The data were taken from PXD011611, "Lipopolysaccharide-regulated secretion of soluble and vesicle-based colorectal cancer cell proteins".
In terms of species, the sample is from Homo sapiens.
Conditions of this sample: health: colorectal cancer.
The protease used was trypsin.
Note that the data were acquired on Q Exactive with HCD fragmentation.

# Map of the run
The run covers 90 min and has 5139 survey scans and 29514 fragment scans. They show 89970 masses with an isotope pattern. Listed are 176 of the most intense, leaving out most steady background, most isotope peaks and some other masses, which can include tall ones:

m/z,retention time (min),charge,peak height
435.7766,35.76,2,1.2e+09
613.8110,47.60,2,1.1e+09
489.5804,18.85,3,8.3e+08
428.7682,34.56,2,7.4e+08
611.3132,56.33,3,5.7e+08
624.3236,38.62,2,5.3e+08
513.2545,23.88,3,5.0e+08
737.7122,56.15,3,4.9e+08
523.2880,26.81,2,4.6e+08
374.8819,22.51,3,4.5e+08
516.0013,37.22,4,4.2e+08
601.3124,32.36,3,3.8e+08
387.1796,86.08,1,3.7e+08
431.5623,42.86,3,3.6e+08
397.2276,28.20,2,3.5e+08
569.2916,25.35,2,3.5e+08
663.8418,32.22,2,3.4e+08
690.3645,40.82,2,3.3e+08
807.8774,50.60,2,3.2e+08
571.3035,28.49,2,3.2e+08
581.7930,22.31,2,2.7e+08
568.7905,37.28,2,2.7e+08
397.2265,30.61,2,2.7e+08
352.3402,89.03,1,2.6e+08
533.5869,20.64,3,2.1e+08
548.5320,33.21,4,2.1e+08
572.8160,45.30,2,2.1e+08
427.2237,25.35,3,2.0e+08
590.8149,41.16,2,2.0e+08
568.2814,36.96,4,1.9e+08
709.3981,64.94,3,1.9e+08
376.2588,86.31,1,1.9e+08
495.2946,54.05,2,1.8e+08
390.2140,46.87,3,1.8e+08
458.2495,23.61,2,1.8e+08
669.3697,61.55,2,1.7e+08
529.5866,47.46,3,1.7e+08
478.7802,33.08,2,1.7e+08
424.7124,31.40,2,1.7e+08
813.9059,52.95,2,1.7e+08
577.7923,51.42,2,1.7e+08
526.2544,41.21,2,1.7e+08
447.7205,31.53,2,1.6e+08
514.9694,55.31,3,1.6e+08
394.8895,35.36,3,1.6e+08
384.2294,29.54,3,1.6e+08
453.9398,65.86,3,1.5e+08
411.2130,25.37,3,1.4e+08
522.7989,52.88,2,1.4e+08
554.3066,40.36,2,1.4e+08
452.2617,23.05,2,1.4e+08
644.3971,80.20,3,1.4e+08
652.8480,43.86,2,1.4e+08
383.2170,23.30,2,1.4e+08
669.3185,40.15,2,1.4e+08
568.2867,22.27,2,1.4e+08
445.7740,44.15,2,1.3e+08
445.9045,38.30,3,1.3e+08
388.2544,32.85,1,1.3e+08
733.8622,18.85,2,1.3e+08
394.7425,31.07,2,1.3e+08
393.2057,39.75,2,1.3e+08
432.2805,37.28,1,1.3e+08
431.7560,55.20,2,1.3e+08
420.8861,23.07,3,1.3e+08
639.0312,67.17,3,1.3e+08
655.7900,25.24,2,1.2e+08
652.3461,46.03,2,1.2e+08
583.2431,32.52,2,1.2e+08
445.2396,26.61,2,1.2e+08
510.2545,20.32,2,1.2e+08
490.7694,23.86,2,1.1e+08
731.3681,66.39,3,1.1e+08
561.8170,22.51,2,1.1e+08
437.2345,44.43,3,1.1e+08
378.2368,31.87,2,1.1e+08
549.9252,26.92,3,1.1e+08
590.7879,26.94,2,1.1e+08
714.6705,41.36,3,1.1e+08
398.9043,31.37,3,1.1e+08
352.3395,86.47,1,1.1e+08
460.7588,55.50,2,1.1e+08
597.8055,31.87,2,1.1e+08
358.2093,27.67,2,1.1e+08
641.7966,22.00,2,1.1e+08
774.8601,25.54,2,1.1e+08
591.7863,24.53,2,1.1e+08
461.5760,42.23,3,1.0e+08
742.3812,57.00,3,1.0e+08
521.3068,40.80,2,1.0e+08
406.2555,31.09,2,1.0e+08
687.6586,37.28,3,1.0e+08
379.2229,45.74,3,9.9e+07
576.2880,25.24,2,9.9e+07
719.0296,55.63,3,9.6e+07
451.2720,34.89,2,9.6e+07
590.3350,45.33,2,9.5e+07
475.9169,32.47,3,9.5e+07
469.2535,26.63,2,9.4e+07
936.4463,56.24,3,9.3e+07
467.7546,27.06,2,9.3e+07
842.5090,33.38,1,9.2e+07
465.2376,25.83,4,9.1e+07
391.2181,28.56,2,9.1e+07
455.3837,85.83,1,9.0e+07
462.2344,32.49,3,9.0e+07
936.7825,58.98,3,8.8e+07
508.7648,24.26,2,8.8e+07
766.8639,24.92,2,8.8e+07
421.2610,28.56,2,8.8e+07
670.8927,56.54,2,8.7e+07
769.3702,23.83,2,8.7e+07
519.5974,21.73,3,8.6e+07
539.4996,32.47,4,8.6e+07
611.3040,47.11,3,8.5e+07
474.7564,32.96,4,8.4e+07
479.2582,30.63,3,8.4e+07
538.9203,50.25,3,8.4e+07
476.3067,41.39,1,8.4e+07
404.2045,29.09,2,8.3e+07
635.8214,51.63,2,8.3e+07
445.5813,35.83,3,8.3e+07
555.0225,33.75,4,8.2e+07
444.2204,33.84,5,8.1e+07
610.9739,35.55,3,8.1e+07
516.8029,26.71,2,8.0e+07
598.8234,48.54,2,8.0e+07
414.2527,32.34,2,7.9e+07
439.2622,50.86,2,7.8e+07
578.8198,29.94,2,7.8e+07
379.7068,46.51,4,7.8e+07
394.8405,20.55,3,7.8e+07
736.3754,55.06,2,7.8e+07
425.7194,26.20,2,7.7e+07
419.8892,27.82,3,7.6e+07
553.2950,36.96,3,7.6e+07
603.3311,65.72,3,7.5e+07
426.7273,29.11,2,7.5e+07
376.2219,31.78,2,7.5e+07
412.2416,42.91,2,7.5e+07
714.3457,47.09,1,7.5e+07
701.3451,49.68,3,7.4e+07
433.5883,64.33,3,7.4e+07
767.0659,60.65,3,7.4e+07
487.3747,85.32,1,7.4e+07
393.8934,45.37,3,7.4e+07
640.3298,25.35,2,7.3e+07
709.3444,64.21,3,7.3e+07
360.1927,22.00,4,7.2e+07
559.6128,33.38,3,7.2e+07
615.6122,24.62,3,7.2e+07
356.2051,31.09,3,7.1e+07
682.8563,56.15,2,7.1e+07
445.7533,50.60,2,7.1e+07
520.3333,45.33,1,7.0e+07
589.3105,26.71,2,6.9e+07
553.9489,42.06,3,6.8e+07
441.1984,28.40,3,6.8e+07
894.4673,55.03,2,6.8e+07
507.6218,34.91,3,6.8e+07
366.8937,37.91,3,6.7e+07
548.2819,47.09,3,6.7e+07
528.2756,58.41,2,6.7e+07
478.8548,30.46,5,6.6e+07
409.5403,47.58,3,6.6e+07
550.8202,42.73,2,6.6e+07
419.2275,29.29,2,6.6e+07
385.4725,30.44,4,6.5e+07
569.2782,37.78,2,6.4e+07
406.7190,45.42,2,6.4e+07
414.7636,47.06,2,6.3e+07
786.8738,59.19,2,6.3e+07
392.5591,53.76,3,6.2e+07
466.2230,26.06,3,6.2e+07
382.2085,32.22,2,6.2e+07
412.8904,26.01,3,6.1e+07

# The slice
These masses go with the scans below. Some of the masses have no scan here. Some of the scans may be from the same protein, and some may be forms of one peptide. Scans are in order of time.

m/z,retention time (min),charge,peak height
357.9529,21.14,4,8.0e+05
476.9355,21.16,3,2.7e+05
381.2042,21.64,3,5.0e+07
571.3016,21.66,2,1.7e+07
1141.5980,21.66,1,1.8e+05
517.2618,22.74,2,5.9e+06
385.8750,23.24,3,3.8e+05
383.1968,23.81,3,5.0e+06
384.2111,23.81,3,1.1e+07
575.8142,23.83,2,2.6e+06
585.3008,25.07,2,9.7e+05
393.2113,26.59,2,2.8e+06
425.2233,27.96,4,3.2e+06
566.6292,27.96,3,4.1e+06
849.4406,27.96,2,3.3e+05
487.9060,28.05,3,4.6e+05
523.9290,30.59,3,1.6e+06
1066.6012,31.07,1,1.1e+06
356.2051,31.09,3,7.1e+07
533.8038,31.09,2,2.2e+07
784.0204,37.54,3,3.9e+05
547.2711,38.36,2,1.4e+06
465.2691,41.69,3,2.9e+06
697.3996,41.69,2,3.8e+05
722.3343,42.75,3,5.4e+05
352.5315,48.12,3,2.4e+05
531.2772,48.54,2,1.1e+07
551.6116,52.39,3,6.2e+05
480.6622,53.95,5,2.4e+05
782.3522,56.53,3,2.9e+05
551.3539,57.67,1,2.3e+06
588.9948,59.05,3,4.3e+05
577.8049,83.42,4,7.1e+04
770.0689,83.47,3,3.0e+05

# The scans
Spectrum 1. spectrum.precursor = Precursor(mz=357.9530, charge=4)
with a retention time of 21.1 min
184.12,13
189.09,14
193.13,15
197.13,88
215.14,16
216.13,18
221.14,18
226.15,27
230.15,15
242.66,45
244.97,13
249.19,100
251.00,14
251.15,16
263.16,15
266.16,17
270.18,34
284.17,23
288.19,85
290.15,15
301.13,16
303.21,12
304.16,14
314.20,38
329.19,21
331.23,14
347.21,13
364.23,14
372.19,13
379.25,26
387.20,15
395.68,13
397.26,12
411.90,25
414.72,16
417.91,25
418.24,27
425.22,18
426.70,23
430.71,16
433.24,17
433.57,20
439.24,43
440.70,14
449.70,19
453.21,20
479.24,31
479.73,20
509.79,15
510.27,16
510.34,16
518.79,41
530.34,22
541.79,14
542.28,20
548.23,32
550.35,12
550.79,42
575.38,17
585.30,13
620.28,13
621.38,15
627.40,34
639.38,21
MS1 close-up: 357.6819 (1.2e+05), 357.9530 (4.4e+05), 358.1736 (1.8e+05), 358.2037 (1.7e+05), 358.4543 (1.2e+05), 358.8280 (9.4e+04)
Top hit: LSKGEM(ox)KELLHK, probability 90%
Source protein: Protein S100-A2 (S100A2, P29034)
Ions assigned: y11^3 (439.24), y9^2 (550.79), y9-CH4SO^2 (518.79), y2 (284.17), y5 (639.38), y9-NH3^2 (542.28), y2-H2O (266.16), y4 (510.34), b7-NH3^2 (387.20), y5-H2O (621.38), y9-H2O^2 (541.79), y3 (397.26)

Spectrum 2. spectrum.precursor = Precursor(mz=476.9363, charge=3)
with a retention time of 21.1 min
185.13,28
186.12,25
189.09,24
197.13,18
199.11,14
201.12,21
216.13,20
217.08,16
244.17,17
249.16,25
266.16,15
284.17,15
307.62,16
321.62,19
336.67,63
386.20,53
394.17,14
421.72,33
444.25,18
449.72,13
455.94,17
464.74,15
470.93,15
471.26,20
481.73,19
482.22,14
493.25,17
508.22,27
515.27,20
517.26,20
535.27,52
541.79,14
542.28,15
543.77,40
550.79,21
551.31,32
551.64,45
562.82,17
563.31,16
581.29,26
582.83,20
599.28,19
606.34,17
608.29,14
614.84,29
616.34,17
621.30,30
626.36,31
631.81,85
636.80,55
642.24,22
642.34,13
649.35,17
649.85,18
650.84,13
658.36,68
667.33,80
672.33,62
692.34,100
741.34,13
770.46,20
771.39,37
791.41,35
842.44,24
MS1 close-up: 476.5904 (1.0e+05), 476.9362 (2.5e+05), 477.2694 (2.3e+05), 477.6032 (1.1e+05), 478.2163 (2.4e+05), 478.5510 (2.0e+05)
Top hit: LSKGEM(ox)KELLHK, probability 90%
Source protein: Protein S100-A2 (S100A2, P29034)
Ions assigned: y11^2 (658.36), y11-CH4SO^2 (626.36), y10^2 (614.84), y9^2 (550.79), b2 (201.12), parent-NH3^3 (471.26), y11-NH3^2 (649.85), y11-H2O^2 (649.35), y2-H2O (266.16), parent-H2O^3 (470.93), y9-NH3^2 (542.28), y2 (284.17), y9-H2O^2 (541.79)

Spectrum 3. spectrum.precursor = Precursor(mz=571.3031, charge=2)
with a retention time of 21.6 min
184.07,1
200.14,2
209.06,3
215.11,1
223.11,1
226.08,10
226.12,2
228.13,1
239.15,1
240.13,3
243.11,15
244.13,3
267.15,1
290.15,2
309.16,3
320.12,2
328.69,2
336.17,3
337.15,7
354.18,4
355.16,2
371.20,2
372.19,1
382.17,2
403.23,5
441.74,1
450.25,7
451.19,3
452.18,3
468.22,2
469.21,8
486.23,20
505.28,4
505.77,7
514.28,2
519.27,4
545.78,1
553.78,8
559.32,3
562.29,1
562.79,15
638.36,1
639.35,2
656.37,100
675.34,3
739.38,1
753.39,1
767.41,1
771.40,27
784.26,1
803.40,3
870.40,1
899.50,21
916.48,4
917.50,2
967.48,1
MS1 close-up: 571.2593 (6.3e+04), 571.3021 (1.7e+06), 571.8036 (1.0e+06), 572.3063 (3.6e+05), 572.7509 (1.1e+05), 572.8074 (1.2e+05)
Top hit: NQKDPGVLDR, probability 99%
Source protein: Protein S100-A11 (S100A11, P31949)
Ions assigned: y6 (656.37), y7 (771.40), y8 (899.50), b4 (486.23), b2 (243.11), parent-NH3^2 (562.79), b2-NH3 (226.08), b4-NH3 (469.21), y8^2 (450.25), y9-NH3^2 (505.77), y3 (403.23), y9-H2O^2 (505.28), b3-NH3 (354.18), y5 (559.32), y9^2 (514.28), b3 (371.20), b4-H2O (468.22), y2 (290.15), y6-NH3 (639.35), y6^2 (328.69), QKD internal (372.19), a2 (215.11), b9 (967.48), b7 (739.38), y6-H2O (638.36), y7-H2O (753.39), y8-NH3^2 (441.74)

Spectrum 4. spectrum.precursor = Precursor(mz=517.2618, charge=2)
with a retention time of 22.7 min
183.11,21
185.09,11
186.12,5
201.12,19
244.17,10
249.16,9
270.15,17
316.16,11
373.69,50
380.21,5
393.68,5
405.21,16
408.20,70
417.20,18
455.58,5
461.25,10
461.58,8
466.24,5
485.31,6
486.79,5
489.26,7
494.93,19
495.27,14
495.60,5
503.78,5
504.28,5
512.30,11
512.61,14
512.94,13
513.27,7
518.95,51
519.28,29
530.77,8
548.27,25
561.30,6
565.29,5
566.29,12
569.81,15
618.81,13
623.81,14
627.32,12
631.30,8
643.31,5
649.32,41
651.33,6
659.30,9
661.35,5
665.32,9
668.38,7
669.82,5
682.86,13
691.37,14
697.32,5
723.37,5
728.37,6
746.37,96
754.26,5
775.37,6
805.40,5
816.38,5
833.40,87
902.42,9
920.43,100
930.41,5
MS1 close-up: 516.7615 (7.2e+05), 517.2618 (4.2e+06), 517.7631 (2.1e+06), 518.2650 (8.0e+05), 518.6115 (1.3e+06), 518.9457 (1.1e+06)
Top hit: ISSPTE(me)TER, probability 85%
Source protein: Protein S100-A11 (S100A11, P31949)
Ions assigned: y8 (920.43), y6 (746.37), y7 (833.40), y7-H2O^2 (408.20), y6^2 (373.69), y5 (649.32), y4 (548.27), b2-H2O (183.11), b2 (201.12), y7^2 (417.20), b3-H2O (270.15), y3 (405.21), SP internal (185.09), y5-H2O^2 (316.16), y8-H2O (902.42), y5-H2O (631.30), y7-NH3 (816.38)

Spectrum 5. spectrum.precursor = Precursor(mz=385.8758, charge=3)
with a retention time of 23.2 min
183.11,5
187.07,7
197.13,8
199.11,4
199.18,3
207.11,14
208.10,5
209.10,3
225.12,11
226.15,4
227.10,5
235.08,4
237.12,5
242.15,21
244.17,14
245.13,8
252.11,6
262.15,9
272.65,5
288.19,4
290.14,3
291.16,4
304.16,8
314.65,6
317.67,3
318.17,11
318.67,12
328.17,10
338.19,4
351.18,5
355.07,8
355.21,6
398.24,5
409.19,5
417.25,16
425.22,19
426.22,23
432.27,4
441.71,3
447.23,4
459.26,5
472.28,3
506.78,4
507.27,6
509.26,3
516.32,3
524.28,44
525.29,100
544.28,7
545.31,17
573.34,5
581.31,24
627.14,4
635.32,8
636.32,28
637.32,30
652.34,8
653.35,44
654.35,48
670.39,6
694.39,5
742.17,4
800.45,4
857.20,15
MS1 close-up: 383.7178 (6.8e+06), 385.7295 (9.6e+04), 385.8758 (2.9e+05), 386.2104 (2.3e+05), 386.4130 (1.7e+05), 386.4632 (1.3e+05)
Top hit: NQKDPGVLD(me)R, probability 35%
Source protein: Protein S100-A11 (S100A11, P31949), if the peptide is right
Ions assigned: y3 (417.25), y2 (304.16), y6 (670.39), y5 (573.34), y4 (516.32)

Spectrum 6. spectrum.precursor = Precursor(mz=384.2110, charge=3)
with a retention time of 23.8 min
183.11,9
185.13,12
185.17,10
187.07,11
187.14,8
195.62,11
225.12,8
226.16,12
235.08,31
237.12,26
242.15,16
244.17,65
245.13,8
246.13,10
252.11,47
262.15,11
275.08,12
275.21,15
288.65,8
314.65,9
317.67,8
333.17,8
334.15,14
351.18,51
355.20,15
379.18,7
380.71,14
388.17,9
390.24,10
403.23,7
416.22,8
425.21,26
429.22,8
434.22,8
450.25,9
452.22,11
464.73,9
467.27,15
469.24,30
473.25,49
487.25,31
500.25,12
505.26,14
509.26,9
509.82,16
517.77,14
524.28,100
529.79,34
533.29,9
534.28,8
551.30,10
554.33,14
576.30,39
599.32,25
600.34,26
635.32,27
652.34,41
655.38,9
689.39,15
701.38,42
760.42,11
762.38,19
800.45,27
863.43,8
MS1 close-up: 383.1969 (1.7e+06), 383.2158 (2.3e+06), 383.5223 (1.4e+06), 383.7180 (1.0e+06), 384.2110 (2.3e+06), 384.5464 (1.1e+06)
Top hit: VNHVTLS(fo)QPK, probability 90%
Source protein: Beta-2-microglobulin (B2M, P61769)
Ions assigned: y2 (244.17), b3 (351.18), y6 (701.38), y4 (487.25), y4-H2O (469.24), y7 (800.45), y5 (600.34), b7-NH3 (762.38), y9-NH3^2 (517.77), y2-H2O (226.16), NHVT internal (452.22), b5 (551.30), b4 (450.25), b5-H2O (533.29), b3-H2O (333.17)

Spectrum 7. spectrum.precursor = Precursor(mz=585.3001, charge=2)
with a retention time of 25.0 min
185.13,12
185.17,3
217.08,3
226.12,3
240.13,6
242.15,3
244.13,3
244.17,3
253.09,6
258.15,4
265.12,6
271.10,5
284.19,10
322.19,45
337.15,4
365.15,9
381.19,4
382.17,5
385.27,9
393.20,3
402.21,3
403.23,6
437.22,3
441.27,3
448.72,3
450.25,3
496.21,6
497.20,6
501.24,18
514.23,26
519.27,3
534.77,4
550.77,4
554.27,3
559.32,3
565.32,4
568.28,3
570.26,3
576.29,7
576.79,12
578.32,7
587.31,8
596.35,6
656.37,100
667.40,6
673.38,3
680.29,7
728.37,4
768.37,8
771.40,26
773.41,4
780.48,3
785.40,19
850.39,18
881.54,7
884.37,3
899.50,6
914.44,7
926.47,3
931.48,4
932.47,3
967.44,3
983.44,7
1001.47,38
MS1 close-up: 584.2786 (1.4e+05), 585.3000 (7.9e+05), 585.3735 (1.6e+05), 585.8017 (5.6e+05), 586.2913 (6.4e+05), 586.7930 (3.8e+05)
Compared with scan 3, this peptide measures about 27.99 Da heavier. Shared peaks include that scan's y3, y5, y6, y7, y8 and y8^2. Shifted by that mass: that scan's b2 to 271.10, b4 to 514.23.
Top hit: (fo)-NQKDPGVLDR, probability 80%
Source protein: Protein S100-A11 (S100A11, P31949), if the peptide is right
Ions assigned: y6 (656.37), b4 (514.23), y7 (771.40), parent-NH3^2 (576.79), parent-H2O^2 (576.29), b2-H2O (253.09), b4-NH3 (497.20), b4-H2O (496.21), y8 (899.50), y3 (403.23), b3-NH3 (382.17), b2 (271.10), b3-H2O (381.19), y8^2 (450.25), y5 (559.32)

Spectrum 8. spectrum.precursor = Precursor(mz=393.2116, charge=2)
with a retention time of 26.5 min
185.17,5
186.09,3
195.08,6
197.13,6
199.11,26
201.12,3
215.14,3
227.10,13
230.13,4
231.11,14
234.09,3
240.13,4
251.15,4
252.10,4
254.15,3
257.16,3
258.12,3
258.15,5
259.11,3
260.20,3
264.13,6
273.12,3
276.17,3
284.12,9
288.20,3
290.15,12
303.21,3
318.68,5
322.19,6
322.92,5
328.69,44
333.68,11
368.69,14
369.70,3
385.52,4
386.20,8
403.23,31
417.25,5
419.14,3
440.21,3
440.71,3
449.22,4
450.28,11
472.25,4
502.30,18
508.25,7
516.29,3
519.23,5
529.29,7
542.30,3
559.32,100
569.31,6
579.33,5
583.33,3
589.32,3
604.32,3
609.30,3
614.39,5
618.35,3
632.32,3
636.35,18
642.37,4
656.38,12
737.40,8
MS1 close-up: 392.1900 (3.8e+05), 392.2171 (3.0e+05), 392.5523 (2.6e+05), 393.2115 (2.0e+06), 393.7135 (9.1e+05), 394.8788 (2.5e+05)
Top hit: not identified

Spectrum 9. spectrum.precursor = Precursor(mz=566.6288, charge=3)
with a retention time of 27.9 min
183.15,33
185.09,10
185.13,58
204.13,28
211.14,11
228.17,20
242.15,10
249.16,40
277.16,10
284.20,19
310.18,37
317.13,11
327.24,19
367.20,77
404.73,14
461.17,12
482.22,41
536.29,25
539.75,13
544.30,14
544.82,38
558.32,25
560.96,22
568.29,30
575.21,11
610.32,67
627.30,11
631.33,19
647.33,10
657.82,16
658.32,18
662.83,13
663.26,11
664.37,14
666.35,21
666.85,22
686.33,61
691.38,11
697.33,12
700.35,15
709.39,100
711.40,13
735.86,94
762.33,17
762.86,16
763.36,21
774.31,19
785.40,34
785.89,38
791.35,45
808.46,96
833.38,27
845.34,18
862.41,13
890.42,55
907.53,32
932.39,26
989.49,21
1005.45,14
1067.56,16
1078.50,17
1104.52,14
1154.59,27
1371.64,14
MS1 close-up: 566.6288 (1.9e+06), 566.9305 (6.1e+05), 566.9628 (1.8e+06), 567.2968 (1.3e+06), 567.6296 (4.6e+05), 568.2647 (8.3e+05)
Top hit: KVVGC(cam)SC(cam)VVVKDYGK, probability 99%
Source protein: Small ribosomal subunit protein eS12 (RPS12, P25398)
Ions assigned: y6 (709.39), y7 (808.46), y13^2 (735.86), y3 (367.20), y5 (610.32), y12^2 (686.33), b8 (890.42), b7 (791.35), y4 (482.22), y14^2 isotope (785.89), y14^2 (785.40), y8 (907.53), y2 (204.13), y10 (1154.59), b12^2 isotope (666.85), parent-NH3^3 (560.96), a7 (763.36), b9 (989.49), b12^2 (666.35), b2 (228.17), b3 (327.24), y11^2 isotope (658.32), y9 (1067.56), y11^2 (657.82), y12 (1371.64), y7^2 (404.73), b5 (544.30), y6-H2O (691.38), b2-NH3 (211.14), VGC(cam) internal (317.13)

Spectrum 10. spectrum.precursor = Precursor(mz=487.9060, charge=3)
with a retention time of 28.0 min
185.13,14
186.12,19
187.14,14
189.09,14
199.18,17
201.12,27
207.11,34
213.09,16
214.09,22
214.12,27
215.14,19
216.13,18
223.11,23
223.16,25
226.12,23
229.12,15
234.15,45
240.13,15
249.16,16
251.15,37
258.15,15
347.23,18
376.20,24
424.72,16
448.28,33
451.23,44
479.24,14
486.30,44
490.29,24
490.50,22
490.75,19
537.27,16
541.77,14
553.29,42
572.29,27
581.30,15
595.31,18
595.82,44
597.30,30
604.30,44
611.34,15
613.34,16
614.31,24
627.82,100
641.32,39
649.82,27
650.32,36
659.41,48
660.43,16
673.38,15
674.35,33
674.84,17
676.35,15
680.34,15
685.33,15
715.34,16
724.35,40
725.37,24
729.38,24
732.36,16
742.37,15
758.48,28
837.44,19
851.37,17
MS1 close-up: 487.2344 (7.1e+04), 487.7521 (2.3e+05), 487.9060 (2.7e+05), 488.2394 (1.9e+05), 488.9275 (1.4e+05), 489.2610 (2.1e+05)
Top hit: YAGKD(-h2o)GYNYTLSK, probability 80%
Source protein: Protein S100-A11 (S100A11, P31949), if the peptide is right
Ions assigned: y2 (234.15), y12^2 isotope (650.32), a2 (207.11), y4 (448.28), y12^2 (649.82), y11^2 (614.31), y3 (347.23), y2-H2O (216.13), b8 (851.37), y5 (611.34)

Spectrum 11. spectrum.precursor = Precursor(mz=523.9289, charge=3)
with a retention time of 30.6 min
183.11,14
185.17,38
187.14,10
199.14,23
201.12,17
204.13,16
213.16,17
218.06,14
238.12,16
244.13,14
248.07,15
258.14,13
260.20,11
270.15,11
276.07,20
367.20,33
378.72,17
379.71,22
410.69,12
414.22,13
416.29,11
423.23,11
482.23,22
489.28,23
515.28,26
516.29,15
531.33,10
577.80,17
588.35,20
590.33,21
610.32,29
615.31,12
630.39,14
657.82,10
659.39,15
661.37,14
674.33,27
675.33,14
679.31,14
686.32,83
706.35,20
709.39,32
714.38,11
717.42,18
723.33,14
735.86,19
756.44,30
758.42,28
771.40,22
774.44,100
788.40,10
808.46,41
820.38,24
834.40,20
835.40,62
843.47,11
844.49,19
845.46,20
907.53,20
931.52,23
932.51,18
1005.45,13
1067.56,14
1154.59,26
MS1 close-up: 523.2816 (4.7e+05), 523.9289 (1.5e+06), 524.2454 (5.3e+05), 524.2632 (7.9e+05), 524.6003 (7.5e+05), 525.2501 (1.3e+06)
Relative to scan 9, the neutral mass is about 128.10 Da lighter. Recurring here: that scan's y6, y7, y8, y9, y10, y11^2, y12^2 and y13^2. Shifted by that mass: scan 9's b3 to 199.14 (b2 here).
Top hit: VVGC(cam)SC(cam)VVVKDYGK, probability 99%
Source protein: Small ribosomal subunit protein eS12 (RPS12, P25398)
Ions assigned: y12^2 (686.32), y7 (808.46), y3 (367.20), y6 (709.39), y5 (610.32), y10 (1154.59), b2 (199.14), y4 (482.23), y8 (907.53), y13^2 (735.86), y10^2 (577.80), y2 (204.13), y9 (1067.56), y11^2 (657.82)

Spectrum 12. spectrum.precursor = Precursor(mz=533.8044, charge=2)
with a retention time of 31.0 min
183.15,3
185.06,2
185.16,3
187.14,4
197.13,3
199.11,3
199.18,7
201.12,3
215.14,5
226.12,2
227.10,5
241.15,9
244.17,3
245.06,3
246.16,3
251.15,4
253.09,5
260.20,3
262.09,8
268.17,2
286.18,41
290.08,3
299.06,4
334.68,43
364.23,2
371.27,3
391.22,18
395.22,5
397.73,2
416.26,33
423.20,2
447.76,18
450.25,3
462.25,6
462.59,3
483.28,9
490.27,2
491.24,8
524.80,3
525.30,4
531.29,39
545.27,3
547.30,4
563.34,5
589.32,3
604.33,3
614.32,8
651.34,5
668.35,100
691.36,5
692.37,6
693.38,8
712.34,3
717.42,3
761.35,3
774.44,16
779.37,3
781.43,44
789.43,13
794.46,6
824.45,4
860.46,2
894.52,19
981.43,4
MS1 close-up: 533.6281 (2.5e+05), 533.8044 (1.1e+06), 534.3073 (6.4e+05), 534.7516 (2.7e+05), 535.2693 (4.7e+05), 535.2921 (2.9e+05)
Top hit: TALIHDGLAR, probability 99%
Source protein: Small ribosomal subunit protein eS12 (RPS12, P25398)
Ions assigned: y6 (668.35), y7 (781.43), y6^2 (334.68), b3 (286.18), y5 (531.29), y4 (416.26), y8 (894.52), y8^2 (447.76), y7^2 (391.22), y9^2 (483.28), HD internal (253.09), b6 (651.34), IH internal (251.15), parent-H2O^2 isotope (525.30), parent-H2O^2 (524.80), y2 (246.16), b3-H2O (268.17), IHDG internal (423.20), LIH internal (364.23)
Looks chimeric with: GHKDTAQAPEIFQR [z=3] - y3 (450.25), y5 (692.37), y6 (789.43), y7 (860.46)

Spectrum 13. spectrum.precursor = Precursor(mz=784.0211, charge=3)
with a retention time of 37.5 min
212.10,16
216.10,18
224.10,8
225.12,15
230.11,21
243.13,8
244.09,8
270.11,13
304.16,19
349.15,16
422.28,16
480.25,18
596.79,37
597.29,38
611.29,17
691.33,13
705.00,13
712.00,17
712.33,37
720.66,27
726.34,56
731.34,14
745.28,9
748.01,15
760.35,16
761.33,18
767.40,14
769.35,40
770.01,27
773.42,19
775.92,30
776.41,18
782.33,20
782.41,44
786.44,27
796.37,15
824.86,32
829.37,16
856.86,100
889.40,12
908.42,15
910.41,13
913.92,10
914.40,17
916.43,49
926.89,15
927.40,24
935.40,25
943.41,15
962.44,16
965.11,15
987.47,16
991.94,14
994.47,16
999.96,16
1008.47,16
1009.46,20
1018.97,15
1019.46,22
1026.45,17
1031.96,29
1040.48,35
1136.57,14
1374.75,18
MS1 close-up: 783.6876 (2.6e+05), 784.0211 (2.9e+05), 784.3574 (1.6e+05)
Top hit: DGPPLRGSNM(ox)DFREPTEEER via the M+2 peak, probability 45%; alternatively DGPPLRGSN(deam)M(ox)DFREPTEEER via the M+1 peak, probability 35%
Source protein: Eukaryotic translation initiation factor 4H (EIF4H, Q15056), if the peptide is right
Ions assigned for the first candidate: y14^2 (856.86), y9^2 isotope (597.29), y9^2 (596.79), y14-CH4SO^2 (824.86), y2 (304.16), b5 (480.25), b4-H2O (349.15), y6 (760.35), b3 (270.11), y7 (889.40)

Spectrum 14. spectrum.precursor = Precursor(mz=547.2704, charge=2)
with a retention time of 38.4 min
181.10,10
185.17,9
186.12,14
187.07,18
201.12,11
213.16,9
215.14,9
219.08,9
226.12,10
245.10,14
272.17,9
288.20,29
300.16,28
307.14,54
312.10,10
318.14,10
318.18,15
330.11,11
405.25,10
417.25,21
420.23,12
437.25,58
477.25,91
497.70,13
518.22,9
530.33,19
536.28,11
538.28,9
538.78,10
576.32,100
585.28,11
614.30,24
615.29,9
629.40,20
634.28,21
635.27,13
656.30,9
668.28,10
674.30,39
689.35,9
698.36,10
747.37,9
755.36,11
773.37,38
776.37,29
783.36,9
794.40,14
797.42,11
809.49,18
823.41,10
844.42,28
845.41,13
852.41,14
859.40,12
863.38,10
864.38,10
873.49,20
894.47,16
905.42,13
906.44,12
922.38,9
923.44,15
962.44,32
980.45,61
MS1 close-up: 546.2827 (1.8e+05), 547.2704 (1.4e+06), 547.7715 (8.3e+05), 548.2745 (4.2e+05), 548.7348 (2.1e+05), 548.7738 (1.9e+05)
Top hit: LGEW(diox)VGLC(cam)K, probability 90%
Source protein: Small ribosomal subunit protein eS12 (RPS12, P25398)
Ions assigned: y5 (576.32), y4 (477.25), y8 (980.45), y2 (307.14), y8-H2O (962.44), b3 (300.16), y7 (923.44), y6 (794.40), y7-H2O (905.42), y3 (420.23)

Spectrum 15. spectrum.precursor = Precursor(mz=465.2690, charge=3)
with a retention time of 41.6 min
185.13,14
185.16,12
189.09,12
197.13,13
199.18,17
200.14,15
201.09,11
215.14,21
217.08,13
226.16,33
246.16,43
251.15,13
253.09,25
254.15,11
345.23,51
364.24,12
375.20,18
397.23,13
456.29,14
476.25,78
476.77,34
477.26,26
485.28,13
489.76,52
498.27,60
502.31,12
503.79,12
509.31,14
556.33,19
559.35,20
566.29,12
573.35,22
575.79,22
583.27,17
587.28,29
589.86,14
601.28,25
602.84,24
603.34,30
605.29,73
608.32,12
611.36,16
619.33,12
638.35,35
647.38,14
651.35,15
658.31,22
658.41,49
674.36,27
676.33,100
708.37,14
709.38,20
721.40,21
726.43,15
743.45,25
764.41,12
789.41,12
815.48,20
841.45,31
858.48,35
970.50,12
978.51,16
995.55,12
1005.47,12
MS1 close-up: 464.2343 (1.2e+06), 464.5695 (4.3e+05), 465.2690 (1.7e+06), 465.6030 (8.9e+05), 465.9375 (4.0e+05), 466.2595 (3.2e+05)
Relative to scan 12, this peptide measures about 327.19 Da heavier. The peaks in common include that scan's b6. Shifted by that mass, divided by the ion's charge: scan 12's y2 to 573.35 (y5 here), y4 to 743.45 (y7 here), y5 to 858.48 (y8 here), y6 to 995.55 (y9 here), y6^2 to 498.27 (y9^2 here).
Top hit: TALIHDGLAR(cit)GIR, probability 90%
Source protein: Small ribosomal subunit protein eS12 (RPS12, P25398)
Ions assigned: y9^2 (498.27), y9-NH3^2 (489.76), y3 (345.23), y8 (858.48), y12-NH3^2 (638.35), y8-NH3 (841.45), y7 (743.45), y11-NH3^2 (602.84), y5 (573.35), y5-NH3 (556.33), y9-NH3 (978.51), y11^2 (611.36), y7-NH3 (726.43), b6 (651.35), b7 (708.37), y4-NH3 (485.28), y4 (502.31), y9 (995.55), LIH internal (364.24)

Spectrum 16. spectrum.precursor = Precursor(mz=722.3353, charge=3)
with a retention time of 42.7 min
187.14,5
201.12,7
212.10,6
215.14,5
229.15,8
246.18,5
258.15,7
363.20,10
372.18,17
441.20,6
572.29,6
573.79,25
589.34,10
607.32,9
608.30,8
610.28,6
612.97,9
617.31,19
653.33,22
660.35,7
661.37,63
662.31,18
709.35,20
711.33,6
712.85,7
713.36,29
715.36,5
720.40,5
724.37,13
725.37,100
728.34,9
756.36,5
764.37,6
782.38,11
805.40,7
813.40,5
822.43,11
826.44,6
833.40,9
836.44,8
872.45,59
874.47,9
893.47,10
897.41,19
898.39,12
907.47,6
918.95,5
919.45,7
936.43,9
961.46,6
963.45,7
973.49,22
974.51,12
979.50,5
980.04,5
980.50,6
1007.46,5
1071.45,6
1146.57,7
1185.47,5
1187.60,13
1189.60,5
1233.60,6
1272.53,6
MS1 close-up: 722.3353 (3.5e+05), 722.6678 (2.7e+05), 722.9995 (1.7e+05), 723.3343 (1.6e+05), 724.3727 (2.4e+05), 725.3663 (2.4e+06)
Top hit: QAHLC(cam)VLASNC(pam)DEPM(ox)YVK, probability 85%
Source protein: Small ribosomal subunit protein eS12 (RPS12, P25398)
Ions assigned: y5 (653.33), b6 (709.35), y7 (897.41), y6 (782.38), b7 (822.43), b8 (893.47), y5-CH4SO (589.34), y2-NH3 (229.15), b7-NH3 (805.40), b5 (610.28), y6-H2O (764.37), y8 (1071.45), b9 (980.50), y10 (1272.53), y2 (246.18)

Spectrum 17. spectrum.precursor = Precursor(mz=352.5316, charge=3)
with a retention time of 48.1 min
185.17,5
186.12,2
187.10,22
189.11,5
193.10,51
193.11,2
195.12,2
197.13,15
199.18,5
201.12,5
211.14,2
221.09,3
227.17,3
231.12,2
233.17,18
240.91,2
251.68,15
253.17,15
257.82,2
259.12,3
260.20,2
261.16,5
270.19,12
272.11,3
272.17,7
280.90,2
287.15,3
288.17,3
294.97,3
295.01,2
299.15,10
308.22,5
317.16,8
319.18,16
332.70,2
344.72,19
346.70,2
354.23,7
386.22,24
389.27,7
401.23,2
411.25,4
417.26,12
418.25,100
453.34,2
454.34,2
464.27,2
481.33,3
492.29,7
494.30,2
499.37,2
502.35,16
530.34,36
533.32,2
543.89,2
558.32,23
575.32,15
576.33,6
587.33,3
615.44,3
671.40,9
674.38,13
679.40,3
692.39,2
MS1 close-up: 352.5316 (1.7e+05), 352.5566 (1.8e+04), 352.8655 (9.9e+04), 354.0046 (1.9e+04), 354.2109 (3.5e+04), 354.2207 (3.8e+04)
Top hit: GYFLFRPR, probability 98%
Source protein: Neuromedin-U (NMU, P48645)
Ions assigned: y6^2 (418.25), a2 (193.10), y4-NH3 (558.32), y5^2 (344.72), LFR internal (417.26), y5-NH3 (671.40), y2 (272.17), y3-NH3 (411.25), b2 (221.09), y4^2 (288.17), FRP internal (401.23)

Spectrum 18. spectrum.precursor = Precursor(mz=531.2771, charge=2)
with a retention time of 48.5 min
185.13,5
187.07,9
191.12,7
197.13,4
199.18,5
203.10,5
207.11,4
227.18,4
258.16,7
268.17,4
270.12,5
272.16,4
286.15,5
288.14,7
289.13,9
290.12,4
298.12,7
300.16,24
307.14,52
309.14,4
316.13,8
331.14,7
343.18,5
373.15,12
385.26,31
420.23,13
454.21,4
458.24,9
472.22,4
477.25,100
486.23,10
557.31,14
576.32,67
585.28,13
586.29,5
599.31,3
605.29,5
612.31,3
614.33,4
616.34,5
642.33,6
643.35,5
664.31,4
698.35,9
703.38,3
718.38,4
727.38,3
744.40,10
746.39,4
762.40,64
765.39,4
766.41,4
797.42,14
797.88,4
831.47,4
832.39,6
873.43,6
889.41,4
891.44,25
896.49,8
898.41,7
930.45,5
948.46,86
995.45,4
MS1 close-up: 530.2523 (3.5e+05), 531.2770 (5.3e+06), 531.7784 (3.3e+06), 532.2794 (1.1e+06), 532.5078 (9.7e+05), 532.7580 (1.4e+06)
Against scan 14, the neutral mass is about 31.99 Da lighter. Shared peaks include scan 14's b3, y2, y3, y4 and y5. Shifted by that mass: that scan's y6 to 762.40, y7 to 891.44, y8 to 948.46.
Top hit: LGEWVGLC(cam)K, probability 99%
Source protein: Small ribosomal subunit protein eS12 (RPS12, P25398)
Ions assigned: y4 (477.25), y8 (948.46), y5 (576.32), y6 (762.40), y2 (307.14), y7 (891.44), b3 (300.16), y3 (420.23), GEW internal (373.15), b4 (486.23), a4 (458.24), GE internal (187.07), y2-H2O (289.13), EW internal (316.13), WV-CO internal (258.16), EW-CO internal (288.14), EW-H2O internal (298.12), GLC(cam) internal (331.14), y7-H2O (873.43), b6 (642.33), WV internal (286.15), WVG internal (343.18), y8-H2O (930.45), a3 (272.16), y2-NH3 (290.12), GEWV internal (472.22), a6 (614.33)

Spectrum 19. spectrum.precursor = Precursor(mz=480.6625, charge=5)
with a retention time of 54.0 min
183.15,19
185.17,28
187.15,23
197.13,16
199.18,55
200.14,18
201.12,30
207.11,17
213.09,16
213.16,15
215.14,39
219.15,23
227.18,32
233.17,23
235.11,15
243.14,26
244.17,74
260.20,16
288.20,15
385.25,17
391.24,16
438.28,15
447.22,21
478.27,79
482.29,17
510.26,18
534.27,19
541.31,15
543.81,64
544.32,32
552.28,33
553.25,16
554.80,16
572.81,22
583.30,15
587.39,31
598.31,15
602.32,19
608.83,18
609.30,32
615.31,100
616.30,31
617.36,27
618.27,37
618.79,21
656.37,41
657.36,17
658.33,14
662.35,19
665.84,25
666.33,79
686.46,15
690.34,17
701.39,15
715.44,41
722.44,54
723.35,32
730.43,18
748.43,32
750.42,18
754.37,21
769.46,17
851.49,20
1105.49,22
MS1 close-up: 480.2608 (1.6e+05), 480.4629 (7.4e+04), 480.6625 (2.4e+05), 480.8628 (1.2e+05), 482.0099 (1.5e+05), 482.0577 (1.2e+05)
Top hit: unknown

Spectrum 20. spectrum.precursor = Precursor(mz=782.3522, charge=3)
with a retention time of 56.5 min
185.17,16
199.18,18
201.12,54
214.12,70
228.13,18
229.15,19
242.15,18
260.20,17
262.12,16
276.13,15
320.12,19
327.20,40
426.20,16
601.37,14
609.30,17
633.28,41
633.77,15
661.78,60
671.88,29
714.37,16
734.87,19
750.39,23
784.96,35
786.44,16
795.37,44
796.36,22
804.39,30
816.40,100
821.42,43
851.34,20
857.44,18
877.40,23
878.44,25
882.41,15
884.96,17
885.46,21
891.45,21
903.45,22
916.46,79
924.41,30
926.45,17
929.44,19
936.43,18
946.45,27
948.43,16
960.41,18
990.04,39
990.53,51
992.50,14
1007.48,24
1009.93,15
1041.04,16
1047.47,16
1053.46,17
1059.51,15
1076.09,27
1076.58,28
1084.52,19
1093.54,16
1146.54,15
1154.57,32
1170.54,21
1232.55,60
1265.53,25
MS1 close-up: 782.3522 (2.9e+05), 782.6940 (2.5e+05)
Top hit: VNIVFN(deam)YDM(ox)PEDSDTYLHR, probability 55%
Source protein: ATP-dependent RNA helicase DDX39A (DDX39A, O00148), if the peptide is right
Ions assigned: b2 (214.12), y10 (1232.55), b3 (327.20), y6 (804.39), y7 (891.45), y15^2 (960.41), b8-H2O (948.43), y16^2 (1009.93), b10-CH4SO (1146.54)

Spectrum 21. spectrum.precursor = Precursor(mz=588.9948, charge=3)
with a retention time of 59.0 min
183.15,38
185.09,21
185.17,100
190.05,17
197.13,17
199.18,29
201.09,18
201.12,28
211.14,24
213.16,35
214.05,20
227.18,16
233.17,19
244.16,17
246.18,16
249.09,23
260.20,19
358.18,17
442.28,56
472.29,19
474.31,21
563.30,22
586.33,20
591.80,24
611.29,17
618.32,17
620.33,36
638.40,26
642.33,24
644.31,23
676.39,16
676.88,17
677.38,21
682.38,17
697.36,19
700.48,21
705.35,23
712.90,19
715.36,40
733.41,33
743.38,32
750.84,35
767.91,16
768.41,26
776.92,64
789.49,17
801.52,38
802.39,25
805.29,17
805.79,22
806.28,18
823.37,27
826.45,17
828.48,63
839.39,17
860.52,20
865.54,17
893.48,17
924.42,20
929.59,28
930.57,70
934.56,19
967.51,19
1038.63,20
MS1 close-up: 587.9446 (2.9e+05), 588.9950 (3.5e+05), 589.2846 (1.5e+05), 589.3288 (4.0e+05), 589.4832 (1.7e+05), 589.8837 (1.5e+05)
Top hit: LVEALC(cam)AE(me)HQINLIK, probability 85%
Source protein: Small ribosomal subunit protein eS12 (RPS12, P25398)
Ions assigned: a2 (185.17), y13^2 (776.92), y10^2 (620.33), b2 (213.16), y13-NH3^2 (768.41), y11^2 isotope (677.38), y2 (260.20), y14^2 (826.45), y4^2 (244.16), y7 (865.54), y11^2 (676.88), y13-H2O^2 (767.91)

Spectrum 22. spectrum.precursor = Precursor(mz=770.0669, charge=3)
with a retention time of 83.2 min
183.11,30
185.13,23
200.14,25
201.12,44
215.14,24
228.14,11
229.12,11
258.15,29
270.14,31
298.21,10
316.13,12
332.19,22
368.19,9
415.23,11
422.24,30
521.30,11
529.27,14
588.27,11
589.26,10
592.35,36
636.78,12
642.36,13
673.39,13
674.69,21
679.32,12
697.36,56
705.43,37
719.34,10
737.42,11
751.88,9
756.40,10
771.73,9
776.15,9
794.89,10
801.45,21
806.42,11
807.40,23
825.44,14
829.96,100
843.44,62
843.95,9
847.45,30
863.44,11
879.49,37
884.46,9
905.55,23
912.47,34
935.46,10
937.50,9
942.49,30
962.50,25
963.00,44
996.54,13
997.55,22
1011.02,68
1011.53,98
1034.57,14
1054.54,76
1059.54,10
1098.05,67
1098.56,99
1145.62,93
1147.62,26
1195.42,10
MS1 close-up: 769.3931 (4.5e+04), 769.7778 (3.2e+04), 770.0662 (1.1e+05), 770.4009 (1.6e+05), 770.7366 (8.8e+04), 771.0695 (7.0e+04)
Compared with scan 4, this peptide measures about 1274.67 Da heavier. Shared peaks include that scan's b2. Shifted by that mass, divided by the ion's charge: that scan's y6^2 to 1011.02 (y17^2 here), y7^2 to 1054.54 (y18^2 here).
Top hit: ISSPTETERC(cam)IESLIAVFQK, probability 99%
Source protein: Protein S100-A11 (S100A11, P31949)
Ions assigned: y19^2 isotope (1098.56), y17^2 isotope (1011.53), y18^2 (1054.54), y17^2 (1011.02), y19^2 (1098.05), b2 (201.12), y16^2 isotope (963.00), y6 (705.43), y5 (592.35), b3-H2O (270.14), y14^2 (847.45), b2-H2O (183.11), y3 (422.24), y2-NH3 (258.15), y16^2 (962.50), y8 (905.55), y9 (1034.57), y4 (521.30), b17-NH3^2 (935.46), LIA internal (298.21)

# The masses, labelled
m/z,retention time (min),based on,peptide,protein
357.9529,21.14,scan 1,LSKGEM(ox)KELLHK,S100A2
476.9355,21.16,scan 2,LSKGEM(ox)KELLHK,S100A2
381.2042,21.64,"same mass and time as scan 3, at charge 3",NQKDPGVLDR,S100A11
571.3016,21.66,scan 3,NQKDPGVLDR,S100A11
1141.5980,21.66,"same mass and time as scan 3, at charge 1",NQKDPGVLDR,S100A11
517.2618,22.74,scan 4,ISSPTE(me)TER,S100A11
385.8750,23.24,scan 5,NQKDPGVLD(me)R (only a guess),"S100A11, if the peptide is right"
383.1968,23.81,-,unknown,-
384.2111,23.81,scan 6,VNHVTLS(fo)QPK,B2M
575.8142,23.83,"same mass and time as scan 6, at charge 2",VNHVTLS(fo)QPK,B2M
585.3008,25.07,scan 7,(fo)-NQKDPGVLDR (uncertain),"S100A11, if the peptide is right"
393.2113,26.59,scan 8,unknown,-
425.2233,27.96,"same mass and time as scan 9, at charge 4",KVVGC(cam)SC(cam)VVVKDYGK,RPS12
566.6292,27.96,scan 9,KVVGC(cam)SC(cam)VVVKDYGK,RPS12
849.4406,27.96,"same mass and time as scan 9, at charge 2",KVVGC(cam)SC(cam)VVVKDYGK,RPS12
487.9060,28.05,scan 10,YAGKD(-h2o)GYNYTLSK (uncertain),"S100A11, if the peptide is right"
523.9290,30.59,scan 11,VVGC(cam)SC(cam)VVVKDYGK,RPS12
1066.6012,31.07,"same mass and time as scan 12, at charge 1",TALIHDGLAR,RPS12
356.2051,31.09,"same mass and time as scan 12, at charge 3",TALIHDGLAR,RPS12
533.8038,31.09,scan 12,TALIHDGLAR,RPS12
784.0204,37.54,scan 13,DGPPLRGSNM(ox)DFREPTEEER via the M+2 peak (only a guess),"EIF4H, if the peptide is right"
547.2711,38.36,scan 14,LGEW(diox)VGLC(cam)K,RPS12
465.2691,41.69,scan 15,TALIHDGLAR(cit)GIR,RPS12
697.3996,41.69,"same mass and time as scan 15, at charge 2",TALIHDGLAR(cit)GIR,RPS12
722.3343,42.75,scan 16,QAHLC(cam)VLASNC(pam)DEPM(ox)YVK,RPS12
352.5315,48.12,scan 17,GYFLFRPR,NMU
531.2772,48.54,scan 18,LGEWVGLC(cam)K,RPS12
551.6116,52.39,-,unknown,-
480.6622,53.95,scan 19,unknown,-
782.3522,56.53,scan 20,VNIVFN(deam)YDM(ox)PEDSDTYLHR (uncertain),"DDX39A, if the peptide is right"
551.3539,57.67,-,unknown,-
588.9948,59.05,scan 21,LVEALC(cam)AE(me)HQINLIK,RPS12
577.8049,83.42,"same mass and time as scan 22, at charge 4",ISSPTETERC(cam)IESLIAVFQK,S100A11
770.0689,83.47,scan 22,ISSPTETERC(cam)IESLIAVFQK,S100A11

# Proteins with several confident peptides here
- Scans 3, 4 and 22: 3 peptides of Protein S100-A11 (S100A11, P31949). These scans cover residues 4-23 and 53-62 of its 105 residues. Scans 5, 7 and 10 may belong here too.
- Scans 9, 11, 12, 14, 15, 16, 18 and 21: 7 peptides of Small ribosomal subunit protein eS12 (RPS12, P25398). These scans cover residues 24-36, 46-78, 85-93 and 102-116 of its 132 residues.